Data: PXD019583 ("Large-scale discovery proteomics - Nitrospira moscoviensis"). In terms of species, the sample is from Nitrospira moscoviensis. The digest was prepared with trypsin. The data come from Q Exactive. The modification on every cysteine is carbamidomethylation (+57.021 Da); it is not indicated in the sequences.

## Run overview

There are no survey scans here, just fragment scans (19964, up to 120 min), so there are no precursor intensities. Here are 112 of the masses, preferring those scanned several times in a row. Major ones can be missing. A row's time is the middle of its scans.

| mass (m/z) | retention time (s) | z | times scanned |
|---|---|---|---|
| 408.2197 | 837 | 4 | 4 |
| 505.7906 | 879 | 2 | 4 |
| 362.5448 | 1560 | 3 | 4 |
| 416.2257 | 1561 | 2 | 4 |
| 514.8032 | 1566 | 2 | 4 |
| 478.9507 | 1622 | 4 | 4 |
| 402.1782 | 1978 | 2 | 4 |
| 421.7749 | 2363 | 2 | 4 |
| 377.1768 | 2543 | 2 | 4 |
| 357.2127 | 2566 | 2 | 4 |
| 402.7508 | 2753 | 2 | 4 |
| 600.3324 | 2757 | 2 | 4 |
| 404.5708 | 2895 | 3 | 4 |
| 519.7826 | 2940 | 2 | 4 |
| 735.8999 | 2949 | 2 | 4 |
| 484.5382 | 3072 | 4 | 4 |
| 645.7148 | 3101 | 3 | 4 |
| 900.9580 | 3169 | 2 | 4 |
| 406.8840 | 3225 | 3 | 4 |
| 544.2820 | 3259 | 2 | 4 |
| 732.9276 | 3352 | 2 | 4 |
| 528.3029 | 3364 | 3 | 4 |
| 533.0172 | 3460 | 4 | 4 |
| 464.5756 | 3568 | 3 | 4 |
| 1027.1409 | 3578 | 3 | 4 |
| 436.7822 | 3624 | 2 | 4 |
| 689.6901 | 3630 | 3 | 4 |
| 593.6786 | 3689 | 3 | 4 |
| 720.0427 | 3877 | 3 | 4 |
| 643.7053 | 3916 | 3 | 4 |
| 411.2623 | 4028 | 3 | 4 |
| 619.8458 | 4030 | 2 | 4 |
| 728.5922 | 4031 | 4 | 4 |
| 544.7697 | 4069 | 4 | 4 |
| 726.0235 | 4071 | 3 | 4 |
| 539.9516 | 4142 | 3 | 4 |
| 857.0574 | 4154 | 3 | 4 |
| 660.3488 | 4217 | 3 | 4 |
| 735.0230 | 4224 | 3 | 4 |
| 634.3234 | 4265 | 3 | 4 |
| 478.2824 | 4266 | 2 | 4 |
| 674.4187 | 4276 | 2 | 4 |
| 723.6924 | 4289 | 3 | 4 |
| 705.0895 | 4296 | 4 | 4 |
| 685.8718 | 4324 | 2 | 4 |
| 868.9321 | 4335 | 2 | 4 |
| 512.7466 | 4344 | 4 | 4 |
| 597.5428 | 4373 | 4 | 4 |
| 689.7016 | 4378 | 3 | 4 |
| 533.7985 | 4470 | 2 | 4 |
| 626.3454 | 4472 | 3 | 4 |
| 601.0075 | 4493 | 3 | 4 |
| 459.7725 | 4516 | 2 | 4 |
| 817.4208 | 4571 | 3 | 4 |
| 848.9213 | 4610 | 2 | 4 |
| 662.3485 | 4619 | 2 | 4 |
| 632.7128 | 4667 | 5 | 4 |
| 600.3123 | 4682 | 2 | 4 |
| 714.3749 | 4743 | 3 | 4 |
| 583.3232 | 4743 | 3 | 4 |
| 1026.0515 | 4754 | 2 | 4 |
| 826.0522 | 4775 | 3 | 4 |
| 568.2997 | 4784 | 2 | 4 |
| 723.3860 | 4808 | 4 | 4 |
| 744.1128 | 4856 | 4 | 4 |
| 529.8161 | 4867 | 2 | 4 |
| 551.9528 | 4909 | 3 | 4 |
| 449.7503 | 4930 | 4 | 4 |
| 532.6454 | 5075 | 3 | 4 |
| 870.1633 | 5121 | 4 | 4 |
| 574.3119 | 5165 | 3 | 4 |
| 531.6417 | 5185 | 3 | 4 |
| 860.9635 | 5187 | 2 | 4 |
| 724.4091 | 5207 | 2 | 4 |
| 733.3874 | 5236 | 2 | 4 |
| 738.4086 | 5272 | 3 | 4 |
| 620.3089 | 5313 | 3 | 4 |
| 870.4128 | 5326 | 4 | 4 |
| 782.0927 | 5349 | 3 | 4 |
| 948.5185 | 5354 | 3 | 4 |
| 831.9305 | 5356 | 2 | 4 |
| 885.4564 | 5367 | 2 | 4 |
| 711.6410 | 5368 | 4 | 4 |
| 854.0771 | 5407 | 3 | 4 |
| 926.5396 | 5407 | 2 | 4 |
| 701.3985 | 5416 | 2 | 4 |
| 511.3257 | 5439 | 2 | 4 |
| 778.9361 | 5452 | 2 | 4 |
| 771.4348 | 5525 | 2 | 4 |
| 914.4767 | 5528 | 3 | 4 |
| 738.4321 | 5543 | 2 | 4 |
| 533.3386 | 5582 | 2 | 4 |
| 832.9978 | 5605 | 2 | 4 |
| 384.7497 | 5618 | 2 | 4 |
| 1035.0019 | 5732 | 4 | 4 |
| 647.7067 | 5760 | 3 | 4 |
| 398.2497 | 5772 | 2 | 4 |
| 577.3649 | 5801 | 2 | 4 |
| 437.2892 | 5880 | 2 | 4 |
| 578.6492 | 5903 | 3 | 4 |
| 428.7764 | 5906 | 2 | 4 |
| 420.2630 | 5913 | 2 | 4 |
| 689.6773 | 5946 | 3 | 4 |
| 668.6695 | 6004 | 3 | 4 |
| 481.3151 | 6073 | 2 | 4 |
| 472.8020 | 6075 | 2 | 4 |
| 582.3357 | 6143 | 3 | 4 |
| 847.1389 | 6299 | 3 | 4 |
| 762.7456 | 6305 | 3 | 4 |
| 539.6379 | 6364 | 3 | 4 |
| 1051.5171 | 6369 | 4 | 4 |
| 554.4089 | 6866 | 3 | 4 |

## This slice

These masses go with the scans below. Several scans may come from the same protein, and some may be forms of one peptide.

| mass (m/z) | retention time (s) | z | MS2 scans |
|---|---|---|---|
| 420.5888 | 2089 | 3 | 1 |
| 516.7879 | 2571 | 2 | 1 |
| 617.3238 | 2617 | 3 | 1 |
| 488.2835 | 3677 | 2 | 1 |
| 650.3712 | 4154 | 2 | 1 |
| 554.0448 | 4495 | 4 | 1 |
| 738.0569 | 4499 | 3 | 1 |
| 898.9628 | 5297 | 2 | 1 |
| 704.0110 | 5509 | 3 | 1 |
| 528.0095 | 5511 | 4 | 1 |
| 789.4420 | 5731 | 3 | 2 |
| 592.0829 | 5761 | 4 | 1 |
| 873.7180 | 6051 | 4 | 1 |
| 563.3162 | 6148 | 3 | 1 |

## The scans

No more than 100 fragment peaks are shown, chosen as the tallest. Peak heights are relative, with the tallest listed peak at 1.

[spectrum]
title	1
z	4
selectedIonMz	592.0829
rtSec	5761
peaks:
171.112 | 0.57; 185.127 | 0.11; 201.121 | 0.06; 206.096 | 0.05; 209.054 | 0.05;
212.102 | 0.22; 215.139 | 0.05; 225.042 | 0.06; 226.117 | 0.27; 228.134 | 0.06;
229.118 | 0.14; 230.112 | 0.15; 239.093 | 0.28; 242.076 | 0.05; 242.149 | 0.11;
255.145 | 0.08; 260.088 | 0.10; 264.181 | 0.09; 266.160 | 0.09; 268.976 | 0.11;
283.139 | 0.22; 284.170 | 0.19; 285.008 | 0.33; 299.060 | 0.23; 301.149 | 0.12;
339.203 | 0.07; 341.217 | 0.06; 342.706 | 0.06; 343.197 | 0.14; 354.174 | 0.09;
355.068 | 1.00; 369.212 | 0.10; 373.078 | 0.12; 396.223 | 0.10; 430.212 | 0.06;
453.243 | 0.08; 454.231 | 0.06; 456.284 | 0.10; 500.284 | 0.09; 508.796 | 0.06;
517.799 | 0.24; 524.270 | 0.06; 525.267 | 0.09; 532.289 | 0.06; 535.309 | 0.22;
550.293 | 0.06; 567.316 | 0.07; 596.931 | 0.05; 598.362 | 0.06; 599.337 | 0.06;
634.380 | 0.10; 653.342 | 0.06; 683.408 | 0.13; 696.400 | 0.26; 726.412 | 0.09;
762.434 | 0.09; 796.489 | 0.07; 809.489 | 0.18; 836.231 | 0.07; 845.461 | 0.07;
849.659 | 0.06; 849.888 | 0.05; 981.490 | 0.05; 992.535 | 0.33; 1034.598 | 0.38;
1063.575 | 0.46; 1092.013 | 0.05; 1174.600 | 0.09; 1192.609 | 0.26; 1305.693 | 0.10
Peaks accounted for: 266.160 -> y2-H2O, 284.170 -> y2, 343.197 -> b3, 456.284 -> b4, 508.796 -> y9-H2O 2+, 517.799 -> y9 2+, 567.316 -> y20 4+, 599.337 -> y10 2+, 683.408 -> b6, 696.400 -> y6, 796.489 -> b7, 809.489 -> y7, 1034.598 -> y9
Interpretation: VKDLVQLLDGSYPQIGELIHK (confidence 90%)

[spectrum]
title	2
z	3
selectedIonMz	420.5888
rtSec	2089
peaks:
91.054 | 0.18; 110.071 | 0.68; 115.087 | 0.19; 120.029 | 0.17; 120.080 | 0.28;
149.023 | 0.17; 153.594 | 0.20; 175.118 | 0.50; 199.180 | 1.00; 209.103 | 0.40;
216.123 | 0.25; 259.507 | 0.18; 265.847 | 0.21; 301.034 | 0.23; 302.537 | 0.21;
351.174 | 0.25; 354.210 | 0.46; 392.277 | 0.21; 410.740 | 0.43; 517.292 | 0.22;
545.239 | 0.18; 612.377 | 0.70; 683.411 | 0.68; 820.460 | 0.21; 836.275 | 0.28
Peaks accounted for: 110.071 -> immonium H, 175.118 -> y1, 199.180 -> a2, 209.103 -> int. AH, 351.174 -> int. AAAH, 354.210 -> y3-NH3, 410.740 -> y8 2+, 517.292 -> y11 2+, 612.377 -> y6, 683.411 -> y7, 820.460 -> y8
Interpretation: LIAAAHAAGIPVR (confidence 90%)

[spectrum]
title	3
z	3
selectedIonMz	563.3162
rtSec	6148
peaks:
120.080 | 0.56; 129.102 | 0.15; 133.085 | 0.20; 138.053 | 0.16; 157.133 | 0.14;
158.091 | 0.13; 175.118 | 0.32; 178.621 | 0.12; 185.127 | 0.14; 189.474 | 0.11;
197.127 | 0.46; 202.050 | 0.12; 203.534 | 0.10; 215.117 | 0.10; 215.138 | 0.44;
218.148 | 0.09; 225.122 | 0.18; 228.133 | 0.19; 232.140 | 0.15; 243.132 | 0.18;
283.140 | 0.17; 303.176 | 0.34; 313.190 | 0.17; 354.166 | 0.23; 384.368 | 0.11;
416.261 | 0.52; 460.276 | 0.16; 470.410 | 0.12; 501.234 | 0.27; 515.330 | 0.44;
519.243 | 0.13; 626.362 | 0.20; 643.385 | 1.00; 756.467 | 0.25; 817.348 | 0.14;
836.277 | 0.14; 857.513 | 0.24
Peaks accounted for: 120.080 -> immonium F, 157.133 -> int. LA-CO, 158.091 -> y1-NH3, 175.118 -> y1, 185.127 -> int. LA, 215.117 -> y2-NH3, 215.138 -> a2, 225.122 -> b2-H2O, 228.133 -> int. QV, 232.140 -> y2, 243.132 -> b2, 303.176 -> y3, 354.166 -> b3-H2O, 416.261 -> y4, 501.234 -> b4-H2O, 515.330 -> y5, 519.243 -> b4, 626.362 -> y6-NH3, 643.385 -> y6, 756.467 -> y7, 857.513 -> y8
Interpretation: EIEFLAQTIQVLAGR (confidence 99%)

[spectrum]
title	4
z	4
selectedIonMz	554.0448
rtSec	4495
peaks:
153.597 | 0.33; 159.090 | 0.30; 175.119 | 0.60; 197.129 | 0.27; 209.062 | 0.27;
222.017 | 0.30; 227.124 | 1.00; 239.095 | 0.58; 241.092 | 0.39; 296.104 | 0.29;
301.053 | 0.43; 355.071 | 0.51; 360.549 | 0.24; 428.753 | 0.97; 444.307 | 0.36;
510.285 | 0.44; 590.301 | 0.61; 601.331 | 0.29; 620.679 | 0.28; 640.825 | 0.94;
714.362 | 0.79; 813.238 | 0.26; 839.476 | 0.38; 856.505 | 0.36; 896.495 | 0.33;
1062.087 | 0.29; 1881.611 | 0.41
Peaks accounted for: 175.119 -> y1, 197.129 -> int. PV, 428.753 -> y7 2+, 444.307 -> y3, 510.285 -> y8 2+, 590.301 -> y9 2+, 601.331 -> b5, 640.825 -> y10 2+, 714.362 -> y11 2+, 839.476 -> y7-NH3, 856.505 -> y7
Interpretation: MKVIEIAFTCYPVTDLRR isolated at M+1 (confidence 90%)

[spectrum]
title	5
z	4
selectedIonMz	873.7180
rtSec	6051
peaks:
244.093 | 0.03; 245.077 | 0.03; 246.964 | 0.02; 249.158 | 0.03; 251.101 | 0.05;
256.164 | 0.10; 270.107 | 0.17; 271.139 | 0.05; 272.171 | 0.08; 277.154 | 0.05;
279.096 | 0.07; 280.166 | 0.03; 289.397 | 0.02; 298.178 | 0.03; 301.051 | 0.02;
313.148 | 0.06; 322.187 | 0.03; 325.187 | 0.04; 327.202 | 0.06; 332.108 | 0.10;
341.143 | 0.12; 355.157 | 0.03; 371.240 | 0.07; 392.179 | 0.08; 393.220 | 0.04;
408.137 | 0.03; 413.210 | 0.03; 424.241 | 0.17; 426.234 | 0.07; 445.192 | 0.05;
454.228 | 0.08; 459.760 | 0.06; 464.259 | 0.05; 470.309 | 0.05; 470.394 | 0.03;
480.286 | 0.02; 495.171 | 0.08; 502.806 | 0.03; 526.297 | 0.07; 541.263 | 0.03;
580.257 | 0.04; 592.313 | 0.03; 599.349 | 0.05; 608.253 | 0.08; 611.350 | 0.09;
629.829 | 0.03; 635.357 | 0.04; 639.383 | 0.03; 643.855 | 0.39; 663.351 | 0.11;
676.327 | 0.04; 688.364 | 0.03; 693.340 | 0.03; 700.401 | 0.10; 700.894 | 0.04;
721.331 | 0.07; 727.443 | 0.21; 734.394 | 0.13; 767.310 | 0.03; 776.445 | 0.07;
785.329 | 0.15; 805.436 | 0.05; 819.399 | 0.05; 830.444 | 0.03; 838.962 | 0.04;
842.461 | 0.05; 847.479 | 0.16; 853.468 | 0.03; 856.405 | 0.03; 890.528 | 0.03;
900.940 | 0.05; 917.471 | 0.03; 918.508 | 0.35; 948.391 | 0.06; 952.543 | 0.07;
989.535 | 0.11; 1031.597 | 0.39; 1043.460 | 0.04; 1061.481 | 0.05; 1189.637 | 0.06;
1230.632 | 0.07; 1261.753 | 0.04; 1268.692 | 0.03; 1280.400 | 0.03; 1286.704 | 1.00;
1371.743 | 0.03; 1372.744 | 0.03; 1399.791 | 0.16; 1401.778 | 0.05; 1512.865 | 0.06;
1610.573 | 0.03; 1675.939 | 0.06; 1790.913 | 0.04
Peaks accounted for: 244.093 -> int. DGA, 245.077 -> int. ED, 249.158 -> int. YI-CO, 251.101 -> int. DY-CO, 256.164 -> b3, 270.107 -> int. PDG, 271.139 -> int. AAQ, 272.171 -> y2, 277.154 -> int. YI, 279.096 -> int. DY, 322.187 -> int. IAH, 327.202 -> b4, 332.108 -> int. SED, 341.143 -> int. PDGA, 371.240 -> y3, 392.179 -> int. DYI, 393.220 -> int. AIAH, 408.137 -> int. EDY, 424.241 -> b9 2+, 445.192 -> int. LSED, 454.228 -> int. PDGAL, 459.760 -> b10 2+, 470.309 -> y4, 495.171 -> int. SEDY, 526.297 -> b6, 541.263 -> int. PDGALS, 599.349 -> y5, 639.383 -> b7, 643.855 -> y11 2+, 688.364 -> int. PSLFDK, 700.401 -> y12 2+, 727.443 -> y6, 734.394 -> b16-NH3 2+, 830.444 -> b9-NH3, 842.461 -> y7, 847.479 -> b9, 918.508 -> b10, 989.535 -> y8, 1031.597 -> b11, 1230.632 -> y22 2+, 1268.692 -> y11-H2O, 1286.704 -> y11, 1371.743 -> b15, 1372.744 -> b15 iso1, 1399.791 -> y12, 1512.865 -> y13, 1675.939 -> y14
Interpretation: LAAAQAIAHAIPDGALSEDYIIPSLFDKEVVPR isolated at M+1 (confidence 99%)

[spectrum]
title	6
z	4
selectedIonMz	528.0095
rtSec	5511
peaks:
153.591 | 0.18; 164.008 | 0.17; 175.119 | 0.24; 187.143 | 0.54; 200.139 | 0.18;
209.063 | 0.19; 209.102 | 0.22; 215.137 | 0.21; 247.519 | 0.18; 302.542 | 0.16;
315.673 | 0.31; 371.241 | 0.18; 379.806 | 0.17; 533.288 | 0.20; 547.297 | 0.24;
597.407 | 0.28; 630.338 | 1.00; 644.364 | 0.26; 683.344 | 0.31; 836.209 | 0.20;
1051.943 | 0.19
Peaks accounted for: 175.119 -> y1, 209.102 -> b2, 315.673 -> y5 2+, 533.288 -> y4, 630.338 -> y5
Interpretation: HADGFFKDVDSFLPMNLR (confidence 60%)

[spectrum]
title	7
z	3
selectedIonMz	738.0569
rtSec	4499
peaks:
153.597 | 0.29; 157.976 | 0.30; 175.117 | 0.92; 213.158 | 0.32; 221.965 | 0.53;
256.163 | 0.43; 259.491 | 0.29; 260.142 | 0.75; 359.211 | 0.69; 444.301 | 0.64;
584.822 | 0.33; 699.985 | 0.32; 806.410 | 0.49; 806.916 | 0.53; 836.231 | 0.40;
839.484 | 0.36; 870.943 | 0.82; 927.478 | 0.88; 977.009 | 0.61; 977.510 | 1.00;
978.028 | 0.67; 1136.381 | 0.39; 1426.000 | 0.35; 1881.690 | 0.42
Peaks accounted for: 175.117 -> y1, 213.158 -> int. VI, 260.142 -> b2, 359.211 -> b3, 444.301 -> y3, 806.410 -> y13 2+, 806.916 -> y13 2+ iso1, 839.484 -> y7-NH3, 870.943 -> y14 2+, 927.478 -> y15 2+, 977.009 -> y16 2+, 977.510 -> y16 2+ iso1
Interpretation: MKVIEIAFTCYPVTDLRR (confidence 90%)

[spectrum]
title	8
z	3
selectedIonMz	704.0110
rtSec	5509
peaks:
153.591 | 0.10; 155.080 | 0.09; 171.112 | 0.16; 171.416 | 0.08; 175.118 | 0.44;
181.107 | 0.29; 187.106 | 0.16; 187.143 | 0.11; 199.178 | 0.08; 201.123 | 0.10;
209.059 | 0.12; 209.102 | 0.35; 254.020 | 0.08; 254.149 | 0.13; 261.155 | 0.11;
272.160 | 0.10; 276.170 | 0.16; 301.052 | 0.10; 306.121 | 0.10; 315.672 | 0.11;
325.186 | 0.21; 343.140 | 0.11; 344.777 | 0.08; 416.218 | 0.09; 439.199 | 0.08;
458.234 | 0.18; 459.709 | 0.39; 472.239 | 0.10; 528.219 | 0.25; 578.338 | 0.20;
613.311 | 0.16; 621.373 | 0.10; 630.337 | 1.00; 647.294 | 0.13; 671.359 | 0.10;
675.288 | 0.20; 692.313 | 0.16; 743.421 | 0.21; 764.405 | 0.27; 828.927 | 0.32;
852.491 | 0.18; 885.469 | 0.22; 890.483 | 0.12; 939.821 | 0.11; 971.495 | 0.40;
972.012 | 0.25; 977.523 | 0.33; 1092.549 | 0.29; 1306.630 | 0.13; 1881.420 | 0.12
Peaks accounted for: 175.118 -> y1, 181.107 -> a2, 209.102 -> b2, 276.170 -> int. FK, 306.121 -> b3-H2O, 315.672 -> y5 2+, 343.140 -> int. PMN, 459.709 -> b8 2+, 528.219 -> b5, 613.311 -> y5-NH3, 630.337 -> y5, 647.294 -> a6, 675.288 -> b6, 743.421 -> y6, 890.483 -> y7, 977.523 -> y8, 1092.549 -> y9, 1306.630 -> y11
Interpretation: HADGFFKDVDSFLPMNLR isolated at M+1 (confidence 99%)

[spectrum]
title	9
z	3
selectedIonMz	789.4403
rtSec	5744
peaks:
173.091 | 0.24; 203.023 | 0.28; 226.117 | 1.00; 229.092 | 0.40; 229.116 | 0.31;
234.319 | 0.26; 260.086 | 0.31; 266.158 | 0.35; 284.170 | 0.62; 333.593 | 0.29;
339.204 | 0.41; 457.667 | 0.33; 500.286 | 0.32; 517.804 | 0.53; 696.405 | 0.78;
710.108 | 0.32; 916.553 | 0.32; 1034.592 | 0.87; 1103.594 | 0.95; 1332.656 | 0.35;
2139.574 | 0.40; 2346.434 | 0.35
Peaks accounted for: 260.086 -> int. DGS, 284.170 -> y2, 339.204 -> int. PQI, 517.804 -> y9 2+, 696.405 -> y6, 1034.592 -> y9
Interpretation: VKDLVQLLDGSYPQIGELIHK isolated at M+1 (confidence 60%)

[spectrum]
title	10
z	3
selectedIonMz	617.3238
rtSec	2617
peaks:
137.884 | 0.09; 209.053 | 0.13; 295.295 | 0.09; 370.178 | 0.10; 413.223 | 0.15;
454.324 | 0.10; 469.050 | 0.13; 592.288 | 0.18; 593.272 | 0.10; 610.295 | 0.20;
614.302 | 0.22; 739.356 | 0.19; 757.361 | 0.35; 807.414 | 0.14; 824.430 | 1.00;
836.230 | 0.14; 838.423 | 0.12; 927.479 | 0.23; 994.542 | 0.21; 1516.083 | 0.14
Peaks accounted for: 370.178 -> b7-H2O 2+, 592.288 -> b6-H2O, 593.272 -> b6-NH3, 610.295 -> b6, 614.302 -> y5, 739.356 -> b7-H2O, 757.361 -> b7, 807.414 -> y7-NH3, 824.430 -> y7, 838.423 -> b16 2+, 927.479 -> b9, 994.542 -> y9
Interpretation: HANVTSFVAVPLQSHSR (confidence 90%)

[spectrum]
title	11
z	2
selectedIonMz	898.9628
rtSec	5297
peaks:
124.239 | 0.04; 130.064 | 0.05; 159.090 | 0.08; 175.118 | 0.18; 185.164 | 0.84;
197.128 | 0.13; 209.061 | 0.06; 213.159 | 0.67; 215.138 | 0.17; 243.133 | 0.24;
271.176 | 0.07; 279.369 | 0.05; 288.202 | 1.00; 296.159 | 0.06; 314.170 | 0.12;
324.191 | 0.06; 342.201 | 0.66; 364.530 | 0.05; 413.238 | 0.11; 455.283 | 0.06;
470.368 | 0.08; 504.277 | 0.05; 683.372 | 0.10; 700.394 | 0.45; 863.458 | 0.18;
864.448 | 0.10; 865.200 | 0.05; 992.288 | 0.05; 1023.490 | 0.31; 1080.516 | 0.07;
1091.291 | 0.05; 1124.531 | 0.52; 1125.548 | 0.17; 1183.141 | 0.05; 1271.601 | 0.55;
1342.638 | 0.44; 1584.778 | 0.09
Peaks accounted for: 175.118 -> y1, 185.164 -> a2, 197.128 -> int. PV, 213.159 -> b2, 215.138 -> int. IE-CO, 243.133 -> int. IE, 271.176 -> y2-NH3, 288.202 -> y2, 296.159 -> int. EIA-H2O, 314.170 -> int. EIA, 324.191 -> b3-H2O, 342.201 -> b3, 455.283 -> b4, 504.277 -> y4, 683.372 -> y6-NH3, 700.394 -> y6, 863.458 -> y7, 1023.490 -> y8, 1124.531 -> y9, 1271.601 -> y10, 1342.638 -> y11, 1584.778 -> y13
Interpretation: VIEIAFTCYPVTDLR (confidence 99%)

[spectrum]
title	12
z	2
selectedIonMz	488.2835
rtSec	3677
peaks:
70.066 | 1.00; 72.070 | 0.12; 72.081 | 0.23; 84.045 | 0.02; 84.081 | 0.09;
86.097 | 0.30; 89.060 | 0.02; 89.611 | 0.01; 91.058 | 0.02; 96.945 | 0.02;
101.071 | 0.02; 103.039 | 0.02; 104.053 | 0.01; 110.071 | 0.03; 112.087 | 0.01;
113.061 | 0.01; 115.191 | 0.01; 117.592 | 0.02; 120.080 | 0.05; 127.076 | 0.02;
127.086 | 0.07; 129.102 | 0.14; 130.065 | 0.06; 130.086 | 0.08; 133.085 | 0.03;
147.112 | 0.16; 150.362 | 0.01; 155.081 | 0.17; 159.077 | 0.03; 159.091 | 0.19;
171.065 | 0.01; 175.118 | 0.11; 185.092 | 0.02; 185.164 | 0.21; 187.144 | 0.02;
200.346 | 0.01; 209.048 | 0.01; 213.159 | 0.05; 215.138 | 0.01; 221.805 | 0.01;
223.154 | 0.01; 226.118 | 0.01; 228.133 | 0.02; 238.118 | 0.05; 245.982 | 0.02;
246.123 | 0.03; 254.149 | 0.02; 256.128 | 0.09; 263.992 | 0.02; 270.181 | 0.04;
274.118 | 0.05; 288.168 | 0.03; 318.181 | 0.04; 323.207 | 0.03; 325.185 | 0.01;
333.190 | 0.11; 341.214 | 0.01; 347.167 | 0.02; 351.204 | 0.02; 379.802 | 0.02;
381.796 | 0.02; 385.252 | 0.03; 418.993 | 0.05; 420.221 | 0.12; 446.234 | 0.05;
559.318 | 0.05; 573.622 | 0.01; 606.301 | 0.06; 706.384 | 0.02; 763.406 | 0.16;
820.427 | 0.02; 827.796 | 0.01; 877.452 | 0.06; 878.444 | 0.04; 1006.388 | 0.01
Peaks accounted for: 72.081 -> immonium V, 86.097 -> immonium L/I, 112.087 -> immonium R-NH3, 120.080 -> immonium F, 175.118 -> y1, 185.164 -> a2, 213.159 -> b2, 270.181 -> b3, 318.181 -> int. LGF, 347.167 -> y3, 446.234 -> y4, 559.318 -> y5, 706.384 -> y6, 763.406 -> y7
Interpretation: VLGFLVGDR (confidence 99%)

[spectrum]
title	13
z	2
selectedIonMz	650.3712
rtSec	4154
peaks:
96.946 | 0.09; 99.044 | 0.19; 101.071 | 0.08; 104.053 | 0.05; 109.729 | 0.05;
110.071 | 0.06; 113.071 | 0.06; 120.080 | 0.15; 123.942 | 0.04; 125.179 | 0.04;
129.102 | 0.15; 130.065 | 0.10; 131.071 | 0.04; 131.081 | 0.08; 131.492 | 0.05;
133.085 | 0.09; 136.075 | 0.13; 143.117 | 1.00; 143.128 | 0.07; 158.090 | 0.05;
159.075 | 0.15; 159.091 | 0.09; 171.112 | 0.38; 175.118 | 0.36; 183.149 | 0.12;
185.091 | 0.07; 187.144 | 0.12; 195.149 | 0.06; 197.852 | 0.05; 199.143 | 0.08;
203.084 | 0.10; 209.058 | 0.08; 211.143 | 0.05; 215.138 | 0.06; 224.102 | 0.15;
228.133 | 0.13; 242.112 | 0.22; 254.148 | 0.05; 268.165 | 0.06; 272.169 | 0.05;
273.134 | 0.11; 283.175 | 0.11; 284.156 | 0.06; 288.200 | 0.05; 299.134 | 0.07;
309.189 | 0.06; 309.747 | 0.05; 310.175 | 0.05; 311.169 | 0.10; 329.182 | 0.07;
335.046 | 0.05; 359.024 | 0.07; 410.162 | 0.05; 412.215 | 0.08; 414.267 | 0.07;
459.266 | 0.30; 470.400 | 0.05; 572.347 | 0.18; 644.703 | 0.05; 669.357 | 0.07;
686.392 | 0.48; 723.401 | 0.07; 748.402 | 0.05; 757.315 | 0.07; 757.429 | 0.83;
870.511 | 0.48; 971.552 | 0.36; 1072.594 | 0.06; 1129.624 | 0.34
Peaks accounted for: 131.081 -> int. GT-CO, 143.117 -> a2, 158.090 -> y1-NH3, 159.075 -> int. GT, 171.112 -> b2, 175.118 -> y1, 187.144 -> int. TL-CO, 215.138 -> int. TL, 228.133 -> b3, 288.200 -> y2, 311.169 -> b4-H2O, 329.182 -> b4, 412.215 -> b5-H2O, 459.266 -> y4, 572.347 -> y5, 669.357 -> y6-NH3, 686.392 -> y6, 757.429 -> y7, 870.511 -> y8, 971.552 -> y9, 1072.594 -> y10, 1129.624 -> y11
Interpretation: GIGTTLANLGNLR (confidence 99%)

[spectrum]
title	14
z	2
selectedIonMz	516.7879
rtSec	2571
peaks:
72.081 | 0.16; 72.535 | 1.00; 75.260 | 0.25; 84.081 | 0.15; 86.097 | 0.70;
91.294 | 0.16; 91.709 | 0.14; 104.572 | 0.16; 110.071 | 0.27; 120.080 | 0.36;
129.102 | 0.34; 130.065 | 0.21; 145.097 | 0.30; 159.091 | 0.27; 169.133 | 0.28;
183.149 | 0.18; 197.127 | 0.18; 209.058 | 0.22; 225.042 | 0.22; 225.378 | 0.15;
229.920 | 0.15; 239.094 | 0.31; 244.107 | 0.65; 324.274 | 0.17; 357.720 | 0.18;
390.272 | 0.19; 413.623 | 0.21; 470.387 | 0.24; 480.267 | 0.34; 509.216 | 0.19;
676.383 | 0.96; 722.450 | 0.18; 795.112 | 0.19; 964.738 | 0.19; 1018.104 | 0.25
Peaks accounted for: 72.081 -> immonium V, 86.097 -> immonium L/I, 110.071 -> immonium H, 159.091 -> immonium W, 244.107 -> b2, 480.267 -> y4, 676.383 -> y6
Interpretation: WGLPVPAHR (confidence 90%)

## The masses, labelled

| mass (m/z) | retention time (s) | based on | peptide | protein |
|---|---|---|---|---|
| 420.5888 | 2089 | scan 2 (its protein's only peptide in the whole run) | LIAAAHAAGIPVR | Putative Methyltransferase (A0A0K2GB64) (rests on one peptide) |
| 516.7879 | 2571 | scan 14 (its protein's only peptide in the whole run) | WGLPVPAHR | ligA (rests on one peptide) |
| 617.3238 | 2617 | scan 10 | HANVTSFVAVPLQSHSR | histidine kinase (A0A0K2GEB0) |
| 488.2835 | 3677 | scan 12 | VLGFLVGDR | histidine kinase (A0A0K2GEB0) |
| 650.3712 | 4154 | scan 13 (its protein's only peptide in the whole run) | GIGTTLANLGNLR | Uncharacterized protein (A0A0K2G9X2) (rests on one peptide) |
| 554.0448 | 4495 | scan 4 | MKVIEIAFTCYPVTDLRR isolated at M+1 | Putative Lactoylglutathione lyase (A0A0K2G7P0) |
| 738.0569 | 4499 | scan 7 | MKVIEIAFTCYPVTDLRR | Putative Lactoylglutathione lyase (A0A0K2G7P0) |
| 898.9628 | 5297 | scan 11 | VIEIAFTCYPVTDLR | Putative Lactoylglutathione lyase (A0A0K2G7P0) |
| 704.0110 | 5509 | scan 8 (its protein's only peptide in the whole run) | HADGFFKDVDSFLPMNLR isolated at M+1 | Uncharacterized protein (A0A0K2GB31) (rests on one peptide) |
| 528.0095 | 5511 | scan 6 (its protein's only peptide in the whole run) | HADGFFKDVDSFLPMNLR (uncertain) | Uncharacterized protein (A0A0K2GB31), if the peptide is right (rests on one peptide) |
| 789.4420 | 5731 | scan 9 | VKDLVQLLDGSYPQIGELIHK isolated at M+1 (uncertain) | Molybdopterin synthase catalytic subunit (A0A0K2GA93), if the peptide is right |
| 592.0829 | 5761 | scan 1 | VKDLVQLLDGSYPQIGELIHK | Molybdopterin synthase catalytic subunit (A0A0K2GA93) |
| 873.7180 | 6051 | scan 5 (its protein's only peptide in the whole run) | LAAAQAIAHAIPDGALSEDYIIPSLFDKEVVPR isolated at M+1 | maeA (rests on one peptide) |
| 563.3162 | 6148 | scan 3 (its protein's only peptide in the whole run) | EIEFLAQTIQVLAGR | glnEb (rests on one peptide) |

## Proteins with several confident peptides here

- Scans 4, 7 and 11: 2 peptides of Putative Lactoylglutathione lyase (NITMOv2_0453, A0A0K2G7P0). These scans cover residues 1-18 of its 122 residues.
- Scans 10 and 12: 2 peptides of histidine kinase (NITMOv2_2894, A0A0K2GEB0). These scans cover residues 448-473 of its 780 residues.